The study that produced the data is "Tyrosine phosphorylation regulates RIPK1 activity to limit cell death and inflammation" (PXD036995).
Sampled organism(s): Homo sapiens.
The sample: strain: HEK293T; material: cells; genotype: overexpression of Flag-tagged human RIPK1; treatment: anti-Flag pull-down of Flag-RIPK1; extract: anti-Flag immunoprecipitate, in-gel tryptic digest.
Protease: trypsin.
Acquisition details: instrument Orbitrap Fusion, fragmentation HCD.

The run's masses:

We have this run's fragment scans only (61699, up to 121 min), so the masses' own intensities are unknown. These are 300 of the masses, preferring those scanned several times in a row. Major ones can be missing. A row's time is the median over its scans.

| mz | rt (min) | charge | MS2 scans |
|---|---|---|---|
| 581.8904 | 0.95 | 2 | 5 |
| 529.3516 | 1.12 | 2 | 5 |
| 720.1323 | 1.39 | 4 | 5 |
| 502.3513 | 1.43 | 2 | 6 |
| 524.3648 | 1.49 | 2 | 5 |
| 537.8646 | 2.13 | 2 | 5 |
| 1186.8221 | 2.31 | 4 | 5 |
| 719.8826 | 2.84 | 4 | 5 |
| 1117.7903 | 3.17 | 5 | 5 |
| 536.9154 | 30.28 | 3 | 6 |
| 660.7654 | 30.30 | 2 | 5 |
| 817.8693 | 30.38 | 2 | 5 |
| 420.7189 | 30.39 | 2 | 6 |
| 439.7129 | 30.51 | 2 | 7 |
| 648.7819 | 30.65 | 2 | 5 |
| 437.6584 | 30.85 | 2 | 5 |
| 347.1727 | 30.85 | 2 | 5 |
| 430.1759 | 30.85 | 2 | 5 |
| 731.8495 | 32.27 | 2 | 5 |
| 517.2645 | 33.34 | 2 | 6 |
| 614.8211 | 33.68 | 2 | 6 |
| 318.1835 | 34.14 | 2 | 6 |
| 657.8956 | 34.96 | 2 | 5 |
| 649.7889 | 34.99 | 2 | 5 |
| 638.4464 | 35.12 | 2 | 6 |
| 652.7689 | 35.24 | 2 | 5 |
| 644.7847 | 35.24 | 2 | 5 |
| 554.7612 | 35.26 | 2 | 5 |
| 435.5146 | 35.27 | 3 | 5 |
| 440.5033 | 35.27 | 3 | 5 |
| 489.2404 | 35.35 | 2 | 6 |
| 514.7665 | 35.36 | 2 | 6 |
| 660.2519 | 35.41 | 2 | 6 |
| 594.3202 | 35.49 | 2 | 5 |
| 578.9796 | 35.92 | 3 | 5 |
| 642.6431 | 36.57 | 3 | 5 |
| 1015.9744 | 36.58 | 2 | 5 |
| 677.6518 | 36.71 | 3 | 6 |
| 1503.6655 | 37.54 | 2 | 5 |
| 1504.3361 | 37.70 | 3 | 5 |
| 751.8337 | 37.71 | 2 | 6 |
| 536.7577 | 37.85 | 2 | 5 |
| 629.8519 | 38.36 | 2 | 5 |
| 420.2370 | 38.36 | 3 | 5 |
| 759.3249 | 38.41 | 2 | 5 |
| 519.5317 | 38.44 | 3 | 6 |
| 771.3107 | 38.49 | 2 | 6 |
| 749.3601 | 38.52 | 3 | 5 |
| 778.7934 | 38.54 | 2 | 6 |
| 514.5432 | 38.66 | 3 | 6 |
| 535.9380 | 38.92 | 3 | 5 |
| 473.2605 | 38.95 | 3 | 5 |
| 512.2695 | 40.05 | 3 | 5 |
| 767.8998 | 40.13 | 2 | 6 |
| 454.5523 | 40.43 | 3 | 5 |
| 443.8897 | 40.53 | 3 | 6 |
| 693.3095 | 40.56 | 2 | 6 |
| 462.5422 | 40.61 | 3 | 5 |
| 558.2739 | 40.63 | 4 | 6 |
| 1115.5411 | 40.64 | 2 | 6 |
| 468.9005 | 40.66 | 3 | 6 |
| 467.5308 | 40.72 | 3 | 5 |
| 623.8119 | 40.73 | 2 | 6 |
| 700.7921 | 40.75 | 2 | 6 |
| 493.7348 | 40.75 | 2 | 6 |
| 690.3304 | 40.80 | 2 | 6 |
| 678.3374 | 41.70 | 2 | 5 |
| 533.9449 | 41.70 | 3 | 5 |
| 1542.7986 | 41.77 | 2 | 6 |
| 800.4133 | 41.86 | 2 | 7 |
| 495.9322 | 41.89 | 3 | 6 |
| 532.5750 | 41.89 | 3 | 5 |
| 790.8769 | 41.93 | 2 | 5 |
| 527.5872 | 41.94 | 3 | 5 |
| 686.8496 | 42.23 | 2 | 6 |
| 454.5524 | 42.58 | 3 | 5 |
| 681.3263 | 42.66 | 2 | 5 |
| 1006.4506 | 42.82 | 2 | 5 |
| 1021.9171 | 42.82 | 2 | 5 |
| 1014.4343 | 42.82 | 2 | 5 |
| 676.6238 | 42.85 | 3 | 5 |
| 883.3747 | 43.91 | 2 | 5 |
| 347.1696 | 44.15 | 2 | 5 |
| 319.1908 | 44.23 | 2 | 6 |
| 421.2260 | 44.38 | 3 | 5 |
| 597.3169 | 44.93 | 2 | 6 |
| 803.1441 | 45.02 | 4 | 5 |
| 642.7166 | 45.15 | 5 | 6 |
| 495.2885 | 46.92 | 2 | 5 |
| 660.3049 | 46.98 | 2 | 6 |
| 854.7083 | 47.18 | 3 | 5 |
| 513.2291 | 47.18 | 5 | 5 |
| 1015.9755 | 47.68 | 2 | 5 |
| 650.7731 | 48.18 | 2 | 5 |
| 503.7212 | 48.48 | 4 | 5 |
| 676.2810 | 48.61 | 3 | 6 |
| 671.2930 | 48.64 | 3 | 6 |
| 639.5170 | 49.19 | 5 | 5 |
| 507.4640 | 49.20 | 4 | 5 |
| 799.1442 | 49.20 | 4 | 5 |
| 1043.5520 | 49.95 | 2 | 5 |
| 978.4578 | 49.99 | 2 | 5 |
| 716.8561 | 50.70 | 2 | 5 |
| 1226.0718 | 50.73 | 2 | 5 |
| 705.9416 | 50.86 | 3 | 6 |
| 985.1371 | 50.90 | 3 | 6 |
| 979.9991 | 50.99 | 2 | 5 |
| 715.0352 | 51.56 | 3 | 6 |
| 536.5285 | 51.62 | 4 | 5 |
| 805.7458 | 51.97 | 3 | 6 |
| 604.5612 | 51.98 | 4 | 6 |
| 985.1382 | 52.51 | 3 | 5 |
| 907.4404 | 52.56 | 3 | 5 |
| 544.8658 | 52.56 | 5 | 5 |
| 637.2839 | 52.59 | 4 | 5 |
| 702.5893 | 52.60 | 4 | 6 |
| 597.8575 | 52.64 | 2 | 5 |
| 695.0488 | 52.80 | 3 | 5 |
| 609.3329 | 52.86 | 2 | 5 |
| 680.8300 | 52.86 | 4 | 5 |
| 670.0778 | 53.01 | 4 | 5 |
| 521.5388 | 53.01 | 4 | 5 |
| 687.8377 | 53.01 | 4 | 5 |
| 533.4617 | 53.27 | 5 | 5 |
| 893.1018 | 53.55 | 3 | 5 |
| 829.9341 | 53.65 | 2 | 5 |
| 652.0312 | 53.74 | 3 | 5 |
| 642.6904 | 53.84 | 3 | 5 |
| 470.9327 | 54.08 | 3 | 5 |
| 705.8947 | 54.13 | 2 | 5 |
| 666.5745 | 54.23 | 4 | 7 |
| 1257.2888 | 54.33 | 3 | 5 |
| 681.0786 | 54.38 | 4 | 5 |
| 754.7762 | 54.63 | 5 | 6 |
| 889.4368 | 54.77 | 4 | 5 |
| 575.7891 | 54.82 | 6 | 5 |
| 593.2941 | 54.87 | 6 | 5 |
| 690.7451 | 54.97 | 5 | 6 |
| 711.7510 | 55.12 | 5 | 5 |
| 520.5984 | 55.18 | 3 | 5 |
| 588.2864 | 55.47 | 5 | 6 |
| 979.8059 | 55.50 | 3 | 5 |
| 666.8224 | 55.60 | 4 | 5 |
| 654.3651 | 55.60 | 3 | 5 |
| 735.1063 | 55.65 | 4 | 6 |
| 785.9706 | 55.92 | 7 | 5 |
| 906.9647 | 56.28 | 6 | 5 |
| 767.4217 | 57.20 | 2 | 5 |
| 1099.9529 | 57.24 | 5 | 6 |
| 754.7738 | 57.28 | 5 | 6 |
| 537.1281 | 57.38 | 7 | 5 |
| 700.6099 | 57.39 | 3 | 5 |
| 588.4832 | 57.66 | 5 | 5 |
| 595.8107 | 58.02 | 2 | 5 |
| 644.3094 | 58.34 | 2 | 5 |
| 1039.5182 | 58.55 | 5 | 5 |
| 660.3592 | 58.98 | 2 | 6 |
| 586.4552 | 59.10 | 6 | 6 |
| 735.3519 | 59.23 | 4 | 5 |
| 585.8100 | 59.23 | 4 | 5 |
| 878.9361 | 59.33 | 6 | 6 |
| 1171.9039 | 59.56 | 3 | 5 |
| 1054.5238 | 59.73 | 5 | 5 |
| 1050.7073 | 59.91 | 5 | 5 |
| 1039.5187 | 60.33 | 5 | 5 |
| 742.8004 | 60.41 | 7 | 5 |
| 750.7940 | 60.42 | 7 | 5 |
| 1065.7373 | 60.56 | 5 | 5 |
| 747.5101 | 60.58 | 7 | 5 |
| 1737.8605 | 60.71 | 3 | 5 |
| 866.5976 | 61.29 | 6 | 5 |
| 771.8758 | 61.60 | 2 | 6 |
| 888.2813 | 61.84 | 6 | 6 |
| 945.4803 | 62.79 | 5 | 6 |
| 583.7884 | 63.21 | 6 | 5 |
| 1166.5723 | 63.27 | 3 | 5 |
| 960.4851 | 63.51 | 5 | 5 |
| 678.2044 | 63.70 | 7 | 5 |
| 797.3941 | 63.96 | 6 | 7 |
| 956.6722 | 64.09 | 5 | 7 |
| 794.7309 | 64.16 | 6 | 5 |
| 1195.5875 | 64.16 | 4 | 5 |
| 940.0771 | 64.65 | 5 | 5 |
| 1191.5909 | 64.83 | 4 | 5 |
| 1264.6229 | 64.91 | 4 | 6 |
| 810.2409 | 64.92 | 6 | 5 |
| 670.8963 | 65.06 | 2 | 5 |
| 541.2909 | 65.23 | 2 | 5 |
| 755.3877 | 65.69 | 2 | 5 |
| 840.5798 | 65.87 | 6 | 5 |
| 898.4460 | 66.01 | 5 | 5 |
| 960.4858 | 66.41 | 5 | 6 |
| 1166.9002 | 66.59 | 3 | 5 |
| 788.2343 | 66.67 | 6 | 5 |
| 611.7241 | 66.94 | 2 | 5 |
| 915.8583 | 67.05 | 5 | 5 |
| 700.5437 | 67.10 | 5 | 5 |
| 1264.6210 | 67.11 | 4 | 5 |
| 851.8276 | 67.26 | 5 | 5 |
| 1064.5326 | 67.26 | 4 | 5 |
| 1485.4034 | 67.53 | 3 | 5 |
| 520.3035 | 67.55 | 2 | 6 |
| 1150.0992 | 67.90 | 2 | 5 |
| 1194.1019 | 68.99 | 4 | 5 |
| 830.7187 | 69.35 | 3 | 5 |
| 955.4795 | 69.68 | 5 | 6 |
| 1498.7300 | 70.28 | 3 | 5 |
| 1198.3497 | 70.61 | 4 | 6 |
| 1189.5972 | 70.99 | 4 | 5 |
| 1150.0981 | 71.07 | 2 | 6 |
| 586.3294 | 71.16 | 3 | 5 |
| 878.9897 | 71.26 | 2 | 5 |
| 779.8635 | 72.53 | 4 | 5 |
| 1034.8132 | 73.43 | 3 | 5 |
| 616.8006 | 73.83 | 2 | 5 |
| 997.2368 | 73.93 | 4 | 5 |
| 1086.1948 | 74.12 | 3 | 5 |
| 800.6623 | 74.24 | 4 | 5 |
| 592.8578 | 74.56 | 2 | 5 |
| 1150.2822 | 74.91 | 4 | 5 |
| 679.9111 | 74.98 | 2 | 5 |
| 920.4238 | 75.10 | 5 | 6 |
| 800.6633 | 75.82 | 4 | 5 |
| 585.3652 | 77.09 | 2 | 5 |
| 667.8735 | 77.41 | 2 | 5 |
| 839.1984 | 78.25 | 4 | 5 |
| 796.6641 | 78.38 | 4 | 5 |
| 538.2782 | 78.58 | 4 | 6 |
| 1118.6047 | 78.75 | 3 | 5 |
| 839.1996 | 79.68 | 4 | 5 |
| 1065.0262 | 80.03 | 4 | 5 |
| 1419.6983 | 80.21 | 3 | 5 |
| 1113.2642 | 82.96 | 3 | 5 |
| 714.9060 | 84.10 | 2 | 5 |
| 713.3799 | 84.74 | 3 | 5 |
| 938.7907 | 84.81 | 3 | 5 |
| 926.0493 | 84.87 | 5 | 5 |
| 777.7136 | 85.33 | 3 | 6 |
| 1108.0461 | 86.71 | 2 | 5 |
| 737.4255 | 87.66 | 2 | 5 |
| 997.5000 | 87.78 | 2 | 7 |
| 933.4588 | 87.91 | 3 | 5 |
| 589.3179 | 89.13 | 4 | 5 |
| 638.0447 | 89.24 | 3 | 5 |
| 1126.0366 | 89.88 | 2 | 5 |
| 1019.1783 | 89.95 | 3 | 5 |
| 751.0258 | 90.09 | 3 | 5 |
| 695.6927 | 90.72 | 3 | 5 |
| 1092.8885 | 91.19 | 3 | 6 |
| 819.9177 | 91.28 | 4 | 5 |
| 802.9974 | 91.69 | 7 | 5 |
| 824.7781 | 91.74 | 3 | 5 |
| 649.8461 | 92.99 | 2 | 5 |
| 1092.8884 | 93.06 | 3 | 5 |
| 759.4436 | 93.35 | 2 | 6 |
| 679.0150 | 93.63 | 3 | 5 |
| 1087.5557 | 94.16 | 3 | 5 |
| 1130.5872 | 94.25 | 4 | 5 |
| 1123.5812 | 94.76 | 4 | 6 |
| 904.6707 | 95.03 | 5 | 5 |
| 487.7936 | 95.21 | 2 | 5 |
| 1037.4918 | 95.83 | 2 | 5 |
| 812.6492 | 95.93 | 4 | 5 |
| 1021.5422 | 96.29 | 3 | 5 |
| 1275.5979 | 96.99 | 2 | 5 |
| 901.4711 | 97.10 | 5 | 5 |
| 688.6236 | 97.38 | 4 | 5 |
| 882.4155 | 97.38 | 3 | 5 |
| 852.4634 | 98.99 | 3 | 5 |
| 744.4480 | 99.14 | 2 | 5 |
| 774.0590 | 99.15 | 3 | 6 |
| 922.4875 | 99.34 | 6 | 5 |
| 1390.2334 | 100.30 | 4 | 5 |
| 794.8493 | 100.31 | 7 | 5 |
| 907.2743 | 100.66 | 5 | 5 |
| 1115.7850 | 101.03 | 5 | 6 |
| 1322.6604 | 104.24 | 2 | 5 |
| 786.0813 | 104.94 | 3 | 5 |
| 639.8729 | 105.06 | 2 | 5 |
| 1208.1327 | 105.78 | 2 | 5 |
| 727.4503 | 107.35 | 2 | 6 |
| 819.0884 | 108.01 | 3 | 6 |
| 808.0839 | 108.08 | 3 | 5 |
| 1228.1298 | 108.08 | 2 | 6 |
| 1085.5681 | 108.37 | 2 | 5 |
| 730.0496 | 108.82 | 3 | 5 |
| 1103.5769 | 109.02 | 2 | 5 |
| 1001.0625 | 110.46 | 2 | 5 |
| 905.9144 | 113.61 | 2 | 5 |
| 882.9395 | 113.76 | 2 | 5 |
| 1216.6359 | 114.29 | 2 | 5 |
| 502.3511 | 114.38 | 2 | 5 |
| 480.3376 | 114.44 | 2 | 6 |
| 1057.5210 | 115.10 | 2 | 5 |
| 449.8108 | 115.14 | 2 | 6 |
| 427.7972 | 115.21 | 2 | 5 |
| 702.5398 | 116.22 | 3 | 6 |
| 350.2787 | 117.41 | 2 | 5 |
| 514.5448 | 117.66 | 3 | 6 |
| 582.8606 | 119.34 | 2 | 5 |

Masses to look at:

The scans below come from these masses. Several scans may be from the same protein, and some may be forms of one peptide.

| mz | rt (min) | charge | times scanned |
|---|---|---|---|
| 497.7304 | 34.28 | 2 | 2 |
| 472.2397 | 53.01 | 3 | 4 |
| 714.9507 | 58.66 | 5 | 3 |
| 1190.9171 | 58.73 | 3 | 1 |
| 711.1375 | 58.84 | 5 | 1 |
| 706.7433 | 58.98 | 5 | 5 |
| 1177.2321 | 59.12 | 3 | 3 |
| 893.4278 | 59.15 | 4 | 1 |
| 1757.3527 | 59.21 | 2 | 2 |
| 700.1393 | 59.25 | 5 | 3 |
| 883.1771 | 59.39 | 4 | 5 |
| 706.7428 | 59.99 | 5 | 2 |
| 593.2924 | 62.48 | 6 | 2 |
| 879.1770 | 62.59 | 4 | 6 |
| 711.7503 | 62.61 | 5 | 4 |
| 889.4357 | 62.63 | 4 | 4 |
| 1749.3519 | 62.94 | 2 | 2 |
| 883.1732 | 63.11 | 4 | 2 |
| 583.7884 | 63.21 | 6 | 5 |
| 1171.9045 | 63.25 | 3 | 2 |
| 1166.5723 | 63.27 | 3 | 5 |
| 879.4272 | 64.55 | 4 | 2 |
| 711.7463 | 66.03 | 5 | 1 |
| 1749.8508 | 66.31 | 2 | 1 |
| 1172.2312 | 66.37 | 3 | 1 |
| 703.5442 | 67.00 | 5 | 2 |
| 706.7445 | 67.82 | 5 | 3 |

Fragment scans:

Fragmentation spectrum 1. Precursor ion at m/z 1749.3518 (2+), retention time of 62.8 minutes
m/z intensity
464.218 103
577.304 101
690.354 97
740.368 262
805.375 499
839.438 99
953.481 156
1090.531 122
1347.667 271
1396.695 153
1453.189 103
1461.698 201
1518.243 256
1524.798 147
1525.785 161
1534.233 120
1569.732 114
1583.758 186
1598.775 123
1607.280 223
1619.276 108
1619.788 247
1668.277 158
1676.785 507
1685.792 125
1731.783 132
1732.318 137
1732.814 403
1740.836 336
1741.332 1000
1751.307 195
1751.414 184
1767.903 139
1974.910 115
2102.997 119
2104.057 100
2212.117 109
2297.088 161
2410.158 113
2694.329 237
Ranking:
1) GIDFKEDGNILGHKLEYNYNSHNVYIMADK 90%
Source protein: Green fluorescent protein (GFP, P42212, Aequorea victoria)
Peak annotations: prec-NH3++ iso1 1741.332, b_7 805.375, prec-NH3++ 1740.836, y_6 740.368, y_8 953.481, b_13 1396.695, b_14 1524.798, y_14 1731.783, y_9 1090.531, y_4 464.218, y_5 577.304, y_7 839.438, b_6 690.354

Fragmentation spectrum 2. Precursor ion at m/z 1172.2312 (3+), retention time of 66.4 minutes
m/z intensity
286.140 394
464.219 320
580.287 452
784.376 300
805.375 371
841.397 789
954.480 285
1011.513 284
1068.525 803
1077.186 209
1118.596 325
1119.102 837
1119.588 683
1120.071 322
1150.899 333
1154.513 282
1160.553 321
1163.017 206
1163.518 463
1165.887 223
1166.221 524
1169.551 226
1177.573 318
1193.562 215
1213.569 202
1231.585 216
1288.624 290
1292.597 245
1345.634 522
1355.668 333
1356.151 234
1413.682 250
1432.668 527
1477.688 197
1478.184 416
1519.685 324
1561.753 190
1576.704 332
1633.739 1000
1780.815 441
Ranking:
1) GIDFKEDGNILGHKLEYNYN[Deamidated]SHNVYIM[Oxidation]ADK 25%
2) GIDFKEDGNILGHKLEYN[Deamidated]YNSHNVYIM[Oxidation]ADK 15%
3) GIDFKEDGNILGH[Oxidation]KLEYNYNSHN[Deamidated]VYIMADK 10%
The fragments leave the site open.
Source protein: Green fluorescent protein (GFP, P42212, Aequorea victoria), if the peptide is right
Peak annotations (best match): prec-H2O+++ 1166.221, y_25++ iso1 1478.184, b_3 286.140, b_7 805.375, prec-CH4SO+++ 1150.899, y_10 1193.562, y_27+++ 1077.186, y_20++ 1213.569, y_25++ 1477.688

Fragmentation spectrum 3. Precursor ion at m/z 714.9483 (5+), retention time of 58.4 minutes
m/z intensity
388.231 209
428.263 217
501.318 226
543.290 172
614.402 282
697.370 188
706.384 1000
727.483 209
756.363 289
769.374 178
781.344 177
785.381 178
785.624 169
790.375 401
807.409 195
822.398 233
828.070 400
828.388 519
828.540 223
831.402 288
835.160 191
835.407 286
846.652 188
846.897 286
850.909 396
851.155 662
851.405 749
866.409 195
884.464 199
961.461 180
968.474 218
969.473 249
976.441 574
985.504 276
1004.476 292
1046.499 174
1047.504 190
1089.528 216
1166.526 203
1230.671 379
Ranking:
1) GIDFKEDGNILGHK[Carbamidomethyl]LEYNYNSHNVYIM[Oxidation]ADK 15%
2) GIDFKEDGNILGH[Carbamidomethyl]KLEYNYNSHNVYIM[Oxidation]ADK 10%
3) GIDFKEDGNILGHKLEYNYNSH[Carbamidomethyl]NVYIM[Oxidation]ADK 10%
The fragments leave the site open.
Source protein: Green fluorescent protein (GFP, P42212, Aequorea victoria), if the peptide is right
Peak annotations (best match): b_9 976.441, y_19+++ 790.375, y_20+++ 828.070, y_6 756.363, y_8 969.473, b_21+++ 822.398, b_10 1089.528, b_5-H2O 543.290

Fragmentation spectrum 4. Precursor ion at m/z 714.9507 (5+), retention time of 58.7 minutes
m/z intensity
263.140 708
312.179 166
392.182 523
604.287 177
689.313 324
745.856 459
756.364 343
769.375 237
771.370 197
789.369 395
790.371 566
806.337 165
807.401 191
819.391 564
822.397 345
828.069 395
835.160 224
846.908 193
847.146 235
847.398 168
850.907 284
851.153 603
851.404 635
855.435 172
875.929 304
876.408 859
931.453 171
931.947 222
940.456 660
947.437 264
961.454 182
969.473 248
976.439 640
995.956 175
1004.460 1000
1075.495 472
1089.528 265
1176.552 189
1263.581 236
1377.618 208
Ranking:
1) GIDFKEDGNILGHK[Carbamidomethyl]LEYNYNSHNVYIM[Oxidation]ADK 15%
2) GIDFKEDGNILGH[Carbamidomethyl]KLEYNYNSHNVYIM[Oxidation]ADK 10%
3) GIDFKEDGNILGHKLEYNYNSH[Carbamidomethyl]NVYIM[Oxidation]ADK 10%
The fragments leave the site open.
Source protein: Green fluorescent protein (GFP, P42212, Aequorea victoria), if the peptide is right
Peak annotations (best match): b_9 976.439, y_19+++ 790.371, y_20+++ 828.069, b_21+++ 822.397, y_6 756.364, b_10 1089.528, y_8 969.473, y_18+++ 771.370, y_10-NH3 1176.552, y_7 855.435

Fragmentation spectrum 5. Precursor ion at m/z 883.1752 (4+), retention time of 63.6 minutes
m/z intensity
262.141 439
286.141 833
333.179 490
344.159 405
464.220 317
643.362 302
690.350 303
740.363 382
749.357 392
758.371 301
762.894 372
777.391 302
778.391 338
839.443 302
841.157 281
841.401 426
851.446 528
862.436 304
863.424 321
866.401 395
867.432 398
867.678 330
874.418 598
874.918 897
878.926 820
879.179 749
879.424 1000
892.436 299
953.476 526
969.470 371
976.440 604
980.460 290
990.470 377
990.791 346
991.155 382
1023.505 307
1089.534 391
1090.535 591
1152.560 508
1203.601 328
Ranking:
1) GIDFKEDGNILGH[Oxidation]KLEYNYNSH[Oxidation]NVYIMADK 40%
Source protein: Green fluorescent protein (GFP, P42212, Aequorea victoria), if the peptide is right
Peak annotations: prec-NH3++++ iso2 879.424, b_3 286.141, prec-NH3++++ 878.926, prec-NH3++++ iso1 879.179, b_9 976.440, y_8 953.476, y_3 333.179, y_2 262.141, b_10 1089.534, y_6 740.363, y_25+++ 990.470, y_4 464.220, b_6 690.350, y_7 839.443

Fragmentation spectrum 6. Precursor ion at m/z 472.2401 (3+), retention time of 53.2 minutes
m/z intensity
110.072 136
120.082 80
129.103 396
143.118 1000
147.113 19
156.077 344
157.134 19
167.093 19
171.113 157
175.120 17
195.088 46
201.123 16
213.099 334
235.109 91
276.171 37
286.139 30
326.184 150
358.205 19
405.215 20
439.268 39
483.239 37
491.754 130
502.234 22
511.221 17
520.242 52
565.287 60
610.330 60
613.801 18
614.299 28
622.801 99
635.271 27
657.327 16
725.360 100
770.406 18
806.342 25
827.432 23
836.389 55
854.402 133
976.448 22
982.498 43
Ranking:
1) GIDFKEDGNILGH 99%
Source protein: Green fluorescent protein (GFP, P42212, Aequorea victoria)
Peak annotations: a_2 143.118, y_1 156.077, y_2 213.099, b_2 171.113, y_3 326.184, H immonium 110.072, y_8 854.402, y_9++ 491.754, y_7 725.360, y_11++ 622.801, F immonium 120.082, y_6 610.330, y_10++ 565.287, y_8-H2O 836.389, internal DFKE 520.242, y_2-H2O 195.088, y_9 982.498, y_4 439.268, internal FK 276.171, y_9-NH3++ 483.239, b_3 286.139, b_9 976.448, internal FKE 405.215, y_11-H2O++ 613.801

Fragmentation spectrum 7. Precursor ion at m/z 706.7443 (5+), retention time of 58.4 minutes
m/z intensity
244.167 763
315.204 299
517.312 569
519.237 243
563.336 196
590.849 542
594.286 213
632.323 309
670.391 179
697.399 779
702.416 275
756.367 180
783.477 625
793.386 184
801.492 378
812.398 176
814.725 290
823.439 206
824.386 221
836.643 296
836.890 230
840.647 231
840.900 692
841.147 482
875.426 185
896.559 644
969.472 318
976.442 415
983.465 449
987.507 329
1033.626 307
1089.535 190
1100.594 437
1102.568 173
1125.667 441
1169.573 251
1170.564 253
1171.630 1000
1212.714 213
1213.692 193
Ranking:
1) GIDFKEDGNILGH[Oxidation]KLEYNYNSHNVYIM[Oxidation]ADK 20%
2) GIDFKEDGNILGHKLEYNYNSH[Oxidation]NVYIM[Oxidation]ADK 20%
The fragments leave the site open.
Source protein: Green fluorescent protein (GFP, P42212, Aequorea victoria), if the peptide is right
Peak annotations (best match): b_9 976.442, y_8 969.472, b_10 1089.535, y_6 756.367

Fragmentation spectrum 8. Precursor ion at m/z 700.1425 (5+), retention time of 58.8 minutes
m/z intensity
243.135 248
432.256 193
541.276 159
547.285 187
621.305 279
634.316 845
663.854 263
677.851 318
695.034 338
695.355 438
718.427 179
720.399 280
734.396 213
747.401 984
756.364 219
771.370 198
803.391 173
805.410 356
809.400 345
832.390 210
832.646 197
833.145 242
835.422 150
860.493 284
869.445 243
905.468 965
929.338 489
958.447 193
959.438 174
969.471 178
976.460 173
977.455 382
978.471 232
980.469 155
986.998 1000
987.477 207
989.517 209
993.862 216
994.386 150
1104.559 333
Ranking:
1) GIDFKEDGNILGHKLEYNYN[Ammonia-loss]SHNVYIM[Oxidation]ADK 10%
2) GIDFKEDGNILGHKLEYN[Ammonia-loss]YNSHNVYIM[Oxidation]ADK 10%
3) GIDFKEDGN[Ammonia-loss]ILGHKLEYNYNSHNVYIM[Oxidation]ADK 10%
The fragments leave the site open.
Source protein: Green fluorescent protein (GFP, P42212, Aequorea victoria), if the peptide is right
Peak annotations (best match): y_8-CH4SO 905.468, b_12-H2O++ 621.305, y_6 756.364, y_8 969.471, y_20+++ 803.391

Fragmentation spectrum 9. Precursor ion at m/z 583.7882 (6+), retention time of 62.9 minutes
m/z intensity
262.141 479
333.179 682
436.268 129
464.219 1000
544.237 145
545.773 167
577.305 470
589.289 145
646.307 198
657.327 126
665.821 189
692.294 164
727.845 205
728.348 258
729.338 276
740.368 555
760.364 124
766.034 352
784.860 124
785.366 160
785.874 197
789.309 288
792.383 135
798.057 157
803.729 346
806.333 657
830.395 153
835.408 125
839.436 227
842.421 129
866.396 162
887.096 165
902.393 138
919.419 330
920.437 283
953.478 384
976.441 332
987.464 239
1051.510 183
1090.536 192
The same neutral mass as scan 1, at another charge and at about the same time. The peaks in common include scan 1's y_4, y_5, y_6, y_7, y_8 and y_9.
Ranking:
1) GIDFKEDGNILGHKLEYNYNSHNVYIMADK 98%
Source protein: Green fluorescent protein (GFP, P42212, Aequorea victoria)
Peak annotations: y_4 464.219, y_3 333.179, y_6 740.368, y_2 262.141, y_5 577.305, y_8 953.478, y_19+++ 766.034, y_20+++ 803.729, b_9 976.441, y_12++ iso1 728.348, y_16++ 987.464, y_7 839.436, y_12++ 727.845, y_11++ 646.307, y_13++ iso2 785.874, y_9 1090.536, y_17++ 1051.510, y_9++ 545.773, b_23+++ 887.096, y_14++ 866.396, y_13++ iso1 785.366, y_10++ 589.289, internal LGHK 436.268, y_13++ 784.860

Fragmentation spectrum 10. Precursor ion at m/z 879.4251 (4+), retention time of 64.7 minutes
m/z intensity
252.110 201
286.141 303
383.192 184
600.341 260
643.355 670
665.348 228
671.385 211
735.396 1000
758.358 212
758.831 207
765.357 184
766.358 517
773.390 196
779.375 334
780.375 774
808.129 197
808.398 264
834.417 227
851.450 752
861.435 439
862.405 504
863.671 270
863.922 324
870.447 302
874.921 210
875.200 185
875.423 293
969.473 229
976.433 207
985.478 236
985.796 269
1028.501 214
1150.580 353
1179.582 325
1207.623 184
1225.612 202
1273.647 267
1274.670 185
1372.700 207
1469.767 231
Ranking:
1) GIDFKEDGNILGHKLEYN[Deamidated]YNSHNVYIM[Oxidation]ADK 15%
2) GIDFKEDGNILGHKLEYNYN[Deamidated]SHNVYIM[Oxidation]ADK 10%
3) GIDFKEDGNILGHKLEYNYNSHNVYIM[Oxidation]ADK with an M+1 precursor 5%
Source protein: Green fluorescent protein (GFP, P42212, Aequorea victoria), if the peptide is right
Peak annotations (best match): b_8 862.405, b_3 286.141, y_25+++ 985.478, y_8 969.473, prec-H2O++++ 874.921, b_9 976.433

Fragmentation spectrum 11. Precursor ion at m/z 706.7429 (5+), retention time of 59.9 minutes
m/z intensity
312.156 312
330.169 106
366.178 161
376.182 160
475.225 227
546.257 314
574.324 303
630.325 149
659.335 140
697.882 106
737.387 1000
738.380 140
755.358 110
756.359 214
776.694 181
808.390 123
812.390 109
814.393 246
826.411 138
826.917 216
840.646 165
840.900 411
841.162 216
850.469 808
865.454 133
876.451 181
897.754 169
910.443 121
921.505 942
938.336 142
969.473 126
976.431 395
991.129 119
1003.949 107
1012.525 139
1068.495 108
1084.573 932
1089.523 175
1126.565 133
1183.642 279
Ranking:
1) GIDFKEDGNILGH[Oxidation]KLEYNYNSHNVYIM[Oxidation]ADK 20%
2) GIDFKEDGNILGHKLEYNYNSH[Oxidation]NVYIM[Oxidation]ADK 20%
The fragments leave the site open.
Source protein: Green fluorescent protein (GFP, P42212, Aequorea victoria), if the peptide is right
Peak annotations (best match): b_9 976.431, y_20+++ 814.393, y_6 756.359, y_19+++ 776.694, b_10 1089.523, b_12++ 630.325, y_8 969.473

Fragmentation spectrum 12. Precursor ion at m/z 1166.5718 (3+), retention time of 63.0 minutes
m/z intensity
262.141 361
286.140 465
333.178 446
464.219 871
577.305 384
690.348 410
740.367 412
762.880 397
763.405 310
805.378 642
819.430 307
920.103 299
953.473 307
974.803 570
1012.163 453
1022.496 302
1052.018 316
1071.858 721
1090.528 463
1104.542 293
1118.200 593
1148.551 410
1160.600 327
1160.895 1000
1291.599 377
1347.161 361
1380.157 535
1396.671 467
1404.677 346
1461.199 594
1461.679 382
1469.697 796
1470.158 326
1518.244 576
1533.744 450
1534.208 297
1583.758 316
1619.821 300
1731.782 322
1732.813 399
Same neutral mass as scan 1, at another charge and at about the same time. The peaks in common include that scan's b_7, b_13, y_4, y_5, y_6, y_8, y_9 and y_14.
Ranking:
1) GIDFKEDGNILGHKLEYNYNSHNVYIMADK 99%
Source protein: Green fluorescent protein (GFP, P42212, Aequorea victoria)
Peak annotations: prec-NH3+++ 1160.895, y_4 464.219, b_7 805.378, b_25++ 1461.199, b_13 1396.671, b_3 286.140, y_9 1090.528, y_3 333.178, y_6 740.367, y_19++ 1148.551, b_6 690.348, y_5 577.305, y_11 1291.599, y_2 262.141, y_23++ 1347.161, y_24++ 1404.677, y_14 1731.782, b_15++ 819.430, y_8 953.473, b_18++ 1022.496

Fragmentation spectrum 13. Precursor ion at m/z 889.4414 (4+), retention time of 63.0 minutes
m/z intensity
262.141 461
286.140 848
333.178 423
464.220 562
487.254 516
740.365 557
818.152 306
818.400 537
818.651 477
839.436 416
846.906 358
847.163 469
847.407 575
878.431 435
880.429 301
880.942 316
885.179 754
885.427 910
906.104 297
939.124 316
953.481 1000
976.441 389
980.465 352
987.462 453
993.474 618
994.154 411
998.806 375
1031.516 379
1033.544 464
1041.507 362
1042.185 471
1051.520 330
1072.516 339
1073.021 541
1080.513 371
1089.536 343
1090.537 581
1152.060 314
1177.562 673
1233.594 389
Ranking:
1) GIDFKEDGNILGH[Carbamidomethyl]KLEYNYNSHNVYIMADK 45%
2) GIDFKEDGNILGHK[Carbamidomethyl]LEYNYNSHNVYIMADK 25%
The fragments leave the site open.
Source protein: Green fluorescent protein (GFP, P42212, Aequorea victoria), if the peptide is right
Peak annotations (best match): y_8 953.481, prec-NH3++++ iso1 885.427, b_3 286.140, prec-NH3++++ 885.179, y_10 1177.562, b_25+++ 993.474, y_9 1090.537, y_28++++ iso2 847.407, y_4 464.220, y_6 740.365, y_27++++ iso1 818.400, y_27++++ iso2 818.651, y_28++++ iso1 847.163, y_2 262.141, y_16++ 987.462, y_3 333.178, y_7 839.436, b_9 976.441, y_20++ 1233.594, y_25+++ 998.806, y_26+++ 1041.507, y_28++++ 846.906, b_10 1089.536, y_9-H2O 1072.516, y_17++ 1051.520, b_24+++ 939.124, y_27++++ 818.152, b_23+++ 906.104

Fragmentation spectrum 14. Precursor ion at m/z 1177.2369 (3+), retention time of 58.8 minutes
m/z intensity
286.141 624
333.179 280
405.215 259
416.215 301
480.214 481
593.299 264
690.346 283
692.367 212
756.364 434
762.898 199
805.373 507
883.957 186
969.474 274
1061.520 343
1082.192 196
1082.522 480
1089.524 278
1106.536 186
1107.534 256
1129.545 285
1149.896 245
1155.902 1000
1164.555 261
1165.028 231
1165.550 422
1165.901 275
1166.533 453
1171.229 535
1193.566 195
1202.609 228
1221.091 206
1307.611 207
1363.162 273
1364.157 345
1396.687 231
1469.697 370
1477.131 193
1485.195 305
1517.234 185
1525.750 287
Ranking: no peptide assigned

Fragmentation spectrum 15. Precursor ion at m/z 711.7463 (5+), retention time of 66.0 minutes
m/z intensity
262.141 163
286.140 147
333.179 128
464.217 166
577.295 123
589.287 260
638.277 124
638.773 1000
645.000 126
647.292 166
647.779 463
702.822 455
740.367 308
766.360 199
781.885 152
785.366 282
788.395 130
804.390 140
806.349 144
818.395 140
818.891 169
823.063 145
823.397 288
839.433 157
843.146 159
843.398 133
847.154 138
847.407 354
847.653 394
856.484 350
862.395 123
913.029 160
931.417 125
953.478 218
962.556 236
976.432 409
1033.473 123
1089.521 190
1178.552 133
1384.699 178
Ranking:
1) GIDFKEDGNILGHK[Carbamidomethyl]LEYNYNSHNVYIMADK 15%
2) GIDFKEDGNILGH[Carbamidomethyl]KLEYNYNSHNVYIMADK 15%
The fragments leave the site open.
Source protein: Green fluorescent protein (GFP, P42212, Aequorea victoria), if the peptide is right
Peak annotations (best match): b_9 976.432, y_6 740.367, y_10++ 589.287, y_8 953.478, b_10 1089.521, y_4 464.217, y_2 262.141, y_7 839.433, b_3 286.140, y_3 333.179, b_8 862.395, y_5 577.295

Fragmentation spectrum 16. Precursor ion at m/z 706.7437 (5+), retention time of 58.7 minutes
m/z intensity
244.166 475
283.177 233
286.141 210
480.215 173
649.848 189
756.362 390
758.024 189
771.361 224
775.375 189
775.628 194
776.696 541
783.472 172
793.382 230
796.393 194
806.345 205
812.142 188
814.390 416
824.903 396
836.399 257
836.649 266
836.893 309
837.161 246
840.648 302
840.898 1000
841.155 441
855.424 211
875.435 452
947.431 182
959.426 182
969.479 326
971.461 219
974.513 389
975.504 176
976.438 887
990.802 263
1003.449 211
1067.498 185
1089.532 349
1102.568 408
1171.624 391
Ranking: not identified

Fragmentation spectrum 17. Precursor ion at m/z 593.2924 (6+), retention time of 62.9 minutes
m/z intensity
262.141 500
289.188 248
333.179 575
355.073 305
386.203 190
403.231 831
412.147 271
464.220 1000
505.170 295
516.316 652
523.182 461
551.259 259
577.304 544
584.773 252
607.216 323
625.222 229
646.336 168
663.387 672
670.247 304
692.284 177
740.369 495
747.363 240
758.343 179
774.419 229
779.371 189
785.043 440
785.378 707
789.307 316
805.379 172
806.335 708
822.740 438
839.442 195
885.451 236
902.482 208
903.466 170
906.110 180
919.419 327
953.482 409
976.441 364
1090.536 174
Ranking:
1) GIDFKEDGNILGHK[Carbamidomethyl]LEYNYNSHNVYIMADK 15%
2) GIDFKEDGNILGH[Carbamidomethyl]KLEYNYNSHNVYIMADK 15%
The fragments leave the site open.
Source protein: Green fluorescent protein (GFP, P42212, Aequorea victoria), if the peptide is right
Peak annotations (best match): y_4 464.220, y_19+++ iso1 785.378, y_3 333.179, y_5 577.304, y_2 262.141, y_6 740.369, y_19+++ 785.043, y_20+++ 822.740, y_8 953.482, b_9 976.441, y_7 839.442, b_23+++ 906.110, y_9 1090.536, b_7 805.379, b_16-H2O++ 903.466

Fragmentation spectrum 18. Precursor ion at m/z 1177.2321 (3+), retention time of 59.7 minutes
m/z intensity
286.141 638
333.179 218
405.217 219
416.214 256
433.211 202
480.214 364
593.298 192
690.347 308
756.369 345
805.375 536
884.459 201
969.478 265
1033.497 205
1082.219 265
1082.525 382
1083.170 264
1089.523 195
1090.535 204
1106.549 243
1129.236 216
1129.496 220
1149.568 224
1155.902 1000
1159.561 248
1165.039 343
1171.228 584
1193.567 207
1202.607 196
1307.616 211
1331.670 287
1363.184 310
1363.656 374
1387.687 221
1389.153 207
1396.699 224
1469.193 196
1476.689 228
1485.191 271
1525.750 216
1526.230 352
Ranking: unidentified

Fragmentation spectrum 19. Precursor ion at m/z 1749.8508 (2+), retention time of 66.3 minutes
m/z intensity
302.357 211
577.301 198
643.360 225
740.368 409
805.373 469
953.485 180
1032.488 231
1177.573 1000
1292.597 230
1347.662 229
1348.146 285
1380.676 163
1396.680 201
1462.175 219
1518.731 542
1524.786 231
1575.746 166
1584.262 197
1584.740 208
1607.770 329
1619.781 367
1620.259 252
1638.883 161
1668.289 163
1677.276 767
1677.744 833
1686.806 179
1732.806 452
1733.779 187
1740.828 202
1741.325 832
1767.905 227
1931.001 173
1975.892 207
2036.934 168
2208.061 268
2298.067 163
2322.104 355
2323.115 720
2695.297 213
Relative to scan 12, the neutral mass is about 0.99 Da heavier. The peaks in common include scan 12's b_7, b_13, y_5, y_6 and y_8. Shifted by that mass, divided by the ion's charge: scan 12's y_11 to 1292.597, y_23++ to 1347.662.
Ranking:
1) GIDFKEDGNILGHKLEYNYN[Deamidated]SHNVYIMADK 85%
Source protein: Green fluorescent protein (GFP, P42212, Aequorea victoria)
Peak annotations: y_10 1177.573, prec-NH3++ 1741.325, b_20 iso1 2323.115, b_7 805.373, y_6 740.368, b_20 2322.104, b_14 1524.786, y_11 1292.597, y_23++ 1347.662, prec-H2O++ 1740.828, b_13 1396.680, y_5 577.301, y_8 953.485, b_29-NH3++ 1668.289

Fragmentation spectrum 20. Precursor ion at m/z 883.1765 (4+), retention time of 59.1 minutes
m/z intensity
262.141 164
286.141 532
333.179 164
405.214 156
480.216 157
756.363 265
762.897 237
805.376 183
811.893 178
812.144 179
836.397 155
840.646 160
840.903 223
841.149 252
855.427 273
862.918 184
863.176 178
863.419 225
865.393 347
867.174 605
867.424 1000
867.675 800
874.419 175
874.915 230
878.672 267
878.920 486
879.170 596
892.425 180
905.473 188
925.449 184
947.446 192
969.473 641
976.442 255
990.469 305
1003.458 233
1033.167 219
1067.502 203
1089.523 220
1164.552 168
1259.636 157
Ranking: unidentified

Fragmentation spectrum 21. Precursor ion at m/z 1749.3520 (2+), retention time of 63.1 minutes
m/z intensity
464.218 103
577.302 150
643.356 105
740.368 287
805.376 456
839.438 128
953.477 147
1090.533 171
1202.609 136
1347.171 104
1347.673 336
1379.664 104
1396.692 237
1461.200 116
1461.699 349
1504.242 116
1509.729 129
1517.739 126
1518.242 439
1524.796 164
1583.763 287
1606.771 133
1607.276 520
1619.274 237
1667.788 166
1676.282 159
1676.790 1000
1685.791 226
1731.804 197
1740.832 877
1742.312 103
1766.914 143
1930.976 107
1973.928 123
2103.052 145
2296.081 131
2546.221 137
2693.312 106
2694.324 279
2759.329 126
Same precursor as scan 1 and at about the same time. The peaks in common include scan 1's b_14, y_4, y_5, y_6, y_7, y_8, y_9 and y_14.
Ranking:
1) GIDFKEDGNILGHKLEYNYNSHNVYIMADK 90%
Source protein: Green fluorescent protein (GFP, P42212, Aequorea victoria)
Peak annotations: prec-NH3++ 1740.832, b_7 805.376, b_26++ iso1 1518.242, b_25++ iso1 1461.699, y_6 740.368, y_23 iso1 2694.324, b_13 1396.692, y_14 1731.804, y_9 1090.533, b_29-NH3++ 1667.788, b_14 1524.796, b_29++ 1676.282, y_5 577.302, y_8 953.477, b_16 1766.914, b_11 1202.609, y_27++ 1606.771, y_19 2296.081, y_7 839.438, b_26++ 1517.739, y_16 1973.928, b_25++ 1461.200, y_23 2693.312, b_24++ 1379.664, y_23++ 1347.171, y_4 464.218

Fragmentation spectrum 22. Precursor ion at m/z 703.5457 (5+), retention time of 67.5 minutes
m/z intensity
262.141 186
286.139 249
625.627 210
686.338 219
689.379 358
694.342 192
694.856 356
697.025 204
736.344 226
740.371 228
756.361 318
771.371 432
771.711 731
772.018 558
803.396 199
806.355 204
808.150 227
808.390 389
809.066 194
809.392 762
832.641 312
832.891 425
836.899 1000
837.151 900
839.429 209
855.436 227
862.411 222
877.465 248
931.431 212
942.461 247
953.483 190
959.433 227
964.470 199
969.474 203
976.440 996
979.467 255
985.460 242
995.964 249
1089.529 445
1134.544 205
Compared with scan 12, the neutral mass is about 16.00 Da heavier. The peaks in common include that scan's b_3 and y_2. Moved by the same mass: that scan's y_6 to 756.361, y_8 to 969.474.
Ranking:
1) GIDFKEDGNILGHKLEYNYNSHNVYIM[Oxidation]ADK 90%
Source protein: Green fluorescent protein (GFP, P42212, Aequorea victoria)
Peak annotations: b_9 976.440, y_19+++ iso1 771.711, b_10 1089.529, y_19+++ 771.371, y_6 756.361, b_3 286.139, b_9-NH3 959.433, y_7 855.436, b_8 862.411, y_8 969.474, b_21+++ 803.396, y_20+++ 809.066, y_2 262.141

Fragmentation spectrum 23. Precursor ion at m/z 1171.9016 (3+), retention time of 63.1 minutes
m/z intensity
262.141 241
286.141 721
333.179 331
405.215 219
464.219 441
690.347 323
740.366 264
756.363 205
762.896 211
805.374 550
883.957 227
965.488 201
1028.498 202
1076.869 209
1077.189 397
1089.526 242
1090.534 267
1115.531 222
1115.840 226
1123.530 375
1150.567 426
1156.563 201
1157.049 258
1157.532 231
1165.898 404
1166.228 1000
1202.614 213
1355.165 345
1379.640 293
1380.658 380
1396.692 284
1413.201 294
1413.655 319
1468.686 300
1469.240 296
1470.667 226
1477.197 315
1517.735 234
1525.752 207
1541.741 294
The same neutral mass as scan 22, in a different charge state, but 4 min earlier. Recurring here: that scan's b_3, b_10, y_2 and y_6.
Ranking:
1) GIDFKEDGNILGHKLEYNYNSHNVYIM[Oxidation]ADK 95%
Source protein: Green fluorescent protein (GFP, P42212, Aequorea victoria)
Peak annotations: prec-NH3+++ 1166.228, b_3 286.141, b_7 805.374, prec-CH4SO+++ 1150.567, prec-H2O+++ 1165.898, y_23++ 1355.165, y_3 333.179, b_6 690.347, y_25++ 1477.197, y_25-NH3++ 1468.686, b_13 1396.692, b_10 iso1 1090.534, b_10 1089.526, y_2 262.141, b_26++ 1517.735, b_16++ 883.957, y_12 1470.667, internal FKE 405.215, b_11 1202.614, b_14++ 762.896, y_6 756.363, b_17++ 965.488

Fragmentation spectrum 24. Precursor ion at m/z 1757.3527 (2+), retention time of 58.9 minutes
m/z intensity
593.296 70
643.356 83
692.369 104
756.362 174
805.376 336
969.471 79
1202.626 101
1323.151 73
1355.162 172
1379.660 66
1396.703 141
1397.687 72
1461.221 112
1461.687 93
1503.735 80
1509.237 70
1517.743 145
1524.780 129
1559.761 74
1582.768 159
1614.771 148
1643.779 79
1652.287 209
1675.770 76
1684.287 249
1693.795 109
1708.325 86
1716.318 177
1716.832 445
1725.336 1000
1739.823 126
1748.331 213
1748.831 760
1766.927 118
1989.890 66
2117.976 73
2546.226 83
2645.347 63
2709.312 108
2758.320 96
The same neutral mass as scan 23, at another charge, but 4 min earlier. The peaks in common include scan 23's b_7, b_11, b_13, b_26++, y_6 and y_23++.
Ranking:
1) GIDFKEDGNILGHKLEYNYNSHNVYIM[Oxidation]ADK 90%
Source protein: Green fluorescent protein (GFP, P42212, Aequorea victoria)
Peak annotations: prec-CH4SO++ 1725.336, prec-NH3++ 1748.831, b_7 805.376, b_29++ 1684.287, prec-H2O++ 1748.331, y_6 756.362, y_23++ 1355.162, b_27-NH3++ 1582.768, y_27++ 1614.771, b_26++ 1517.743, b_13 1396.703, b_14 1524.780, b_16 1766.927, b_25++ 1461.221, y_23 2709.312, b_11 1202.626, b_24 2758.320, y_8 969.471, b_29-NH3++ 1675.770, y_23-CH4SO++ 1323.151, y_17 2117.976, b_26-NH3++ 1509.237, y_5 593.296, y_16 1989.890, b_24++ 1379.660

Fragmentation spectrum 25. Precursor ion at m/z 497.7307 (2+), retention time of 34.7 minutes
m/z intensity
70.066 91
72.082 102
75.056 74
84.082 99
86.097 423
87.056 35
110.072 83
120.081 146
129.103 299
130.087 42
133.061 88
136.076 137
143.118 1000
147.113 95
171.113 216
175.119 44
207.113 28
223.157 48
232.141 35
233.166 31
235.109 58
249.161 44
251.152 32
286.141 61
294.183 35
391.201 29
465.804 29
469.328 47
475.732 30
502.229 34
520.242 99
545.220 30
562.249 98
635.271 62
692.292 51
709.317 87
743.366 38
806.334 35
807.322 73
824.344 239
Against scan 6, this peptide measures about 420.25 Da lighter. Shared peaks include scan 6's b_2 and b_3. Shifted by that mass: scan 6's y_9 to 562.249 (y_5 here).
Ranking:
1) GIDFKEDGN 98%
Source protein: Green fluorescent protein (GFP, P42212, Aequorea victoria)
Peak annotations: a_2 143.118, L/I immonium 86.097, y_7 824.344, b_2 171.113, F immonium 120.081, internal DFKE 520.242, K-NH3 immonium 84.082, y_5 562.249, y_1 133.061, y_6 709.317, y_7-NH3 807.322, b_3 286.141, y_6-NH3 692.292, y_7-H2O 806.334, N immonium 87.056, y_5-NH3 545.220, internal DFK 391.201

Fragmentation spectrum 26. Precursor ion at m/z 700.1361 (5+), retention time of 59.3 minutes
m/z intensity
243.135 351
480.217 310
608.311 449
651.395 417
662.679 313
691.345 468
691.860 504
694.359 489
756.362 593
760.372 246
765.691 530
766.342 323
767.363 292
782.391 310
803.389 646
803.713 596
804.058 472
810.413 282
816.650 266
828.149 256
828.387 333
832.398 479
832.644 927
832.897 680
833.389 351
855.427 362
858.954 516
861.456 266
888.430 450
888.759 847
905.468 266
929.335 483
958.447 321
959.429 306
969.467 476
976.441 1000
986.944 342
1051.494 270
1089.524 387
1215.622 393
Ranking:
1) GIDFKEDGNILGHKLEYN[Ammonia-loss]YNSHNVYIM[Oxidation]ADK 20%
2) GIDFKEDGNILGHKLEYNYN[Ammonia-loss]SHNVYIM[Oxidation]ADK 20%
The fragments leave the site open.
Source protein: Green fluorescent protein (GFP, P42212, Aequorea victoria), if the peptide is right
Peak annotations (best match): b_9 976.441, y_20+++ 803.389, y_6 756.362, y_19+++ 765.691, y_8 969.467, b_10 1089.524, y_7 855.427, y_16++ 986.944, y_4 480.217

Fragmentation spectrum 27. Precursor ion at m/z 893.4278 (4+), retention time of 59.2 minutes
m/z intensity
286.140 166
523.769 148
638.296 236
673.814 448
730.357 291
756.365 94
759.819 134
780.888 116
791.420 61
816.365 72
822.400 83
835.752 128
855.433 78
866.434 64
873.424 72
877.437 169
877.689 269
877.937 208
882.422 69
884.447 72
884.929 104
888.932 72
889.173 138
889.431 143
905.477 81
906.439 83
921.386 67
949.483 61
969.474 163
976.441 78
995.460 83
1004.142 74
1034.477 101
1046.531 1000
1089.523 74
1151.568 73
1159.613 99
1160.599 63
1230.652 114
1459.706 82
Ranking:
1) GIDFKEDGNILGHK[Carbamidomethyl]LEYNYNSHNVYIM[Oxidation]ADK 20%
2) GIDFKEDGNILGH[Carbamidomethyl]KLEYNYNSHNVYIM[Oxidation]ADK 15%
The fragments leave the site open.
Source protein: Green fluorescent protein (GFP, P42212, Aequorea victoria), if the peptide is right
Peak annotations (best match): prec-CH4SO++++ iso1 877.689, prec-CH4SO++++ iso2 877.937, prec-CH4SO++++ 877.437, b_3 286.140, y_8 969.474, prec-NH3++++ iso1 889.431, prec-NH3++++ 889.173, y_6 756.365, b_21+++ 822.400, y_16++ 995.460, y_8-CH4SO 905.477, b_9 976.441, y_7 855.433, b_10 1089.523, y_25+++ 1004.142, prec-H2O++++ 888.932

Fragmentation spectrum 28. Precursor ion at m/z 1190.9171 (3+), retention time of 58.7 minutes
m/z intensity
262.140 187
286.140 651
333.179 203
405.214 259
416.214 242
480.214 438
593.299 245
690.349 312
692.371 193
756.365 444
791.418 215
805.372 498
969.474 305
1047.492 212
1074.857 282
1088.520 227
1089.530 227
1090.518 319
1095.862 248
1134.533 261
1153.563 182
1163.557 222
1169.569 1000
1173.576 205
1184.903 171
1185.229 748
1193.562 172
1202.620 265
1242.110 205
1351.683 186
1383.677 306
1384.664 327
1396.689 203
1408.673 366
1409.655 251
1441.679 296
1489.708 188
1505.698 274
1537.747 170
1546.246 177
Ranking:
1) GIDFKEDGNILGHK[Carbamidomethyl]LEYNYNSHNVYIM[Oxidation]ADK 45%
2) GIDFKEDGNILGHKLEYNYNSH[Carbamidomethyl]NVYIM[Oxidation]ADK 20%
3) GIDFKEDGNILGH[Carbamidomethyl]KLEYNYNSHNVYIM[Oxidation]ADK 15%
The fragments leave the site open.
Source protein: Green fluorescent protein (GFP, P42212, Aequorea victoria), if the peptide is right
Peak annotations (best match): prec-CH4SO+++ 1169.569, prec-NH3+++ 1185.229, b_3 286.140, b_7 805.372, y_6 756.365, y_4 480.214, b_6 690.349, y_23++ 1383.677, y_8 969.474, y_25++ 1505.698, b_11 1202.620, internal FKE 405.214, y_27+++ 1095.862, y_5 593.299, y_4-CH4SO 416.214, b_10 1089.530, y_9-H2O 1088.520, b_14++ 791.418, b_13 1396.689, y_3 333.179, b_25++ 1489.708, y_2 262.140, y_23-CH4SO++ 1351.683, b_26++ 1546.246, y_10 1193.562, prec-H2O+++ 1184.903, b_26-NH3++ 1537.747

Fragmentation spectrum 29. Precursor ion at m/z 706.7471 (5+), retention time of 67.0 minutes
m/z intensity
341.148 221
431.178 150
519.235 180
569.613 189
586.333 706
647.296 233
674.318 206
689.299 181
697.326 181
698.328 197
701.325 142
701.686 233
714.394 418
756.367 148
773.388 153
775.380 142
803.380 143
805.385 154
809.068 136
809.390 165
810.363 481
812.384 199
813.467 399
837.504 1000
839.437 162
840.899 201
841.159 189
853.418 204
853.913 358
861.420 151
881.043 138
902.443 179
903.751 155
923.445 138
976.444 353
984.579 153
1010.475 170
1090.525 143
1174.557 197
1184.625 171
Ranking: no reliable match

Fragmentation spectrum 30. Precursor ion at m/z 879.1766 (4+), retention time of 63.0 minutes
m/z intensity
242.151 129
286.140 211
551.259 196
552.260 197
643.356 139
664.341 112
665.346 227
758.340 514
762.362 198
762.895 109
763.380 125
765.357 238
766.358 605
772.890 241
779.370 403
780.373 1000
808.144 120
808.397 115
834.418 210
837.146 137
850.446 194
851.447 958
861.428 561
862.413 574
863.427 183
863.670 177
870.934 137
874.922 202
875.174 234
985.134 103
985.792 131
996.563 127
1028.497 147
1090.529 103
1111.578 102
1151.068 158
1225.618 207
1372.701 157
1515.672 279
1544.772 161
Ranking:
1) GIDFKEDGNILGHKLEYNYNSHNVYIM[Oxidation]ADK 60%
Source protein: Green fluorescent protein (GFP, P42212, Aequorea victoria), if the peptide is right
Peak annotations: prec-NH3++++ iso1 875.174, b_3 286.140, prec-NH3++++ 874.922, b_14++ 762.895, y_25+++ 985.134

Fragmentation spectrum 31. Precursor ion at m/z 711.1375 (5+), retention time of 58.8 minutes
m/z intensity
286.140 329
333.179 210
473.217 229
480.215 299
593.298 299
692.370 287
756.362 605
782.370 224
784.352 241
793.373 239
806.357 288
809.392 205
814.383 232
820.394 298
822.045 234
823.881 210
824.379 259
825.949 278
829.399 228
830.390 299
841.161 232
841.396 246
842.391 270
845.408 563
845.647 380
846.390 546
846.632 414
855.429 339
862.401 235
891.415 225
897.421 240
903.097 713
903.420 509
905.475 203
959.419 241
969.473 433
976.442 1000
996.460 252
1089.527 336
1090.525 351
Ranking:
1) GIDFKEDGNILGHKLEYNYNSHNVYIM[Oxidation]ADK and a potassium ion in place of a proton (+37.956 Da), position not fixed by the fragments 40%
Source protein: Green fluorescent protein (GFP, P42212, Aequorea victoria), if the peptide is right
Peak annotations: b_9 976.442, y_6 756.362, y_8 969.473, b_10 iso1 1090.525, y_7 855.429, b_10 1089.527, b_3 286.140, y_4 480.215, y_5 593.298, y_13-NH3++ 784.352, b_9-NH3 959.419, y_22+++ 897.421, b_8 862.401, y_3 333.179, y_8-CH4SO 905.475

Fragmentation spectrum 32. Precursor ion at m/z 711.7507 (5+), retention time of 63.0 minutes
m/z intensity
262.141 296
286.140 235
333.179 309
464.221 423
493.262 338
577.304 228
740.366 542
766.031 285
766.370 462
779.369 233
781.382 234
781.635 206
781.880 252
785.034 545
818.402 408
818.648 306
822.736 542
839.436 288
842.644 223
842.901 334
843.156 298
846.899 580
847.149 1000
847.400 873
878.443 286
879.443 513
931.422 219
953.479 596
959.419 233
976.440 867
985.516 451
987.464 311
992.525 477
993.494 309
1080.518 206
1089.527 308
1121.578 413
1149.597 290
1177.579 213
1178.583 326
Ranking:
1) GIDFKEDGNILGHK[Carbamidomethyl]LEYNYNSHNVYIMADK 20%
2) GIDFKEDGNILGH[Carbamidomethyl]KLEYNYNSHNVYIMADK 15%
The fragments leave the site open.
Source protein: Green fluorescent protein (GFP, P42212, Aequorea victoria), if the peptide is right
Peak annotations (best match): b_9 976.440, y_8 953.479, y_19+++ 785.034, y_6 740.366, y_20+++ 822.736, y_18+++ iso1 766.370, y_4 464.221, y_16++ 987.464, y_3 333.179, b_10 1089.527, y_2 262.141, y_7 839.436, y_18+++ 766.031, b_3 286.140, b_9-NH3 959.419, y_5 577.304, y_10 1177.579

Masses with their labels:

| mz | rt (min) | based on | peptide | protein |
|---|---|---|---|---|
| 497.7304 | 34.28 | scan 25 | GIDFKEDGN | GFP |
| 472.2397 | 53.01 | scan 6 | GIDFKEDGNILGH | GFP |
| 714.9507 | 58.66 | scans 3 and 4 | GIDFKEDGNILGHK[Carbamidomethyl]LEYNYNSHNVYIM[Oxidation]ADK (only a guess) | GFP, if the peptide is right |
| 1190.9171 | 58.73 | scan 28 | GIDFKEDGNILGHK[Carbamidomethyl]LEYNYNSHNVYIM[Oxidation]ADK (only a guess) | GFP, if the peptide is right |
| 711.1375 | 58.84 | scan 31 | GIDFKEDGNILGHKLEYNYNSHNVYIM[Oxidation]ADK and a potassium ion in place of a proton (+37.956 Da), position not fixed by the fragments (only a guess) | GFP, if the peptide is right |
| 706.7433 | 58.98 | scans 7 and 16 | GIDFKEDGNILGH[Oxidation]KLEYNYNSHNVYIM[Oxidation]ADK (only a guess) | GFP, if the peptide is right |
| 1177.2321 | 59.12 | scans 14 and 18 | no label | - |
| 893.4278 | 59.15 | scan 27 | GIDFKEDGNILGHK[Carbamidomethyl]LEYNYNSHNVYIM[Oxidation]ADK (only a guess) | GFP, if the peptide is right |
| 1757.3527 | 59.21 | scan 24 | GIDFKEDGNILGHKLEYNYNSHNVYIM[Oxidation]ADK | GFP |
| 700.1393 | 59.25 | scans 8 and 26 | GIDFKEDGNILGHKLEYN[Ammonia-loss]YNSHNVYIM[Oxidation]ADK (only a guess) | GFP, if the peptide is right |
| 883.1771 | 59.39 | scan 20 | no label | - |
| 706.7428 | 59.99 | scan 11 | GIDFKEDGNILGH[Oxidation]KLEYNYNSHNVYIM[Oxidation]ADK (only a guess) | GFP, if the peptide is right |
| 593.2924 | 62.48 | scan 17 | GIDFKEDGNILGHK[Carbamidomethyl]LEYNYNSHNVYIMADK (only a guess) | GFP, if the peptide is right |
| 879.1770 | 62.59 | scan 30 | GIDFKEDGNILGHKLEYNYNSHNVYIM[Oxidation]ADK (uncertain) | GFP, if the peptide is right |
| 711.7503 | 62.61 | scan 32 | GIDFKEDGNILGHK[Carbamidomethyl]LEYNYNSHNVYIMADK (only a guess) | GFP, if the peptide is right |
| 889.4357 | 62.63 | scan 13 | GIDFKEDGNILGH[Carbamidomethyl]KLEYNYNSHNVYIMADK (only a guess) | GFP, if the peptide is right |
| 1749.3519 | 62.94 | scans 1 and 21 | GIDFKEDGNILGHKLEYNYNSHNVYIMADK | GFP |
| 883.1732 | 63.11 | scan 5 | GIDFKEDGNILGH[Oxidation]KLEYNYNSH[Oxidation]NVYIMADK (only a guess) | GFP, if the peptide is right |
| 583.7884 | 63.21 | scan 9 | GIDFKEDGNILGHKLEYNYNSHNVYIMADK | GFP |
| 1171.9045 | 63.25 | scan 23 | GIDFKEDGNILGHKLEYNYNSHNVYIM[Oxidation]ADK | GFP |
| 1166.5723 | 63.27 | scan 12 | GIDFKEDGNILGHKLEYNYNSHNVYIMADK | GFP |
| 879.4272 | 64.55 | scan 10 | GIDFKEDGNILGHKLEYN[Deamidated]YNSHNVYIM[Oxidation]ADK (only a guess) | GFP, if the peptide is right |
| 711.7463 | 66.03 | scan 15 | GIDFKEDGNILGHK[Carbamidomethyl]LEYNYNSHNVYIMADK (only a guess) | GFP, if the peptide is right |
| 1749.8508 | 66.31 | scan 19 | GIDFKEDGNILGHKLEYNYN[Deamidated]SHNVYIMADK | GFP |
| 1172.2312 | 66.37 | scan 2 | GIDFKEDGNILGHKLEYNYN[Deamidated]SHNVYIM[Oxidation]ADK (only a guess) | GFP, if the peptide is right |
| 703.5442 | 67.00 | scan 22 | GIDFKEDGNILGHKLEYNYNSHNVYIM[Oxidation]ADK | GFP |
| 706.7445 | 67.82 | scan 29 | no label | - |

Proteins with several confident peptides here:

- Scans 1, 6, 9, 12, 19, 21, 22, 23, 24 and 25: 3 peptides of Green fluorescent protein (GFP, P42212, Aequorea victoria). These scans cover residues 127-156 of its 238 residues. Scans 2, 3, 4, 5, 7, 8, 10, 11, 13, 15, 17, 26, 27, 28, 30, 31 and 32 may belong here too.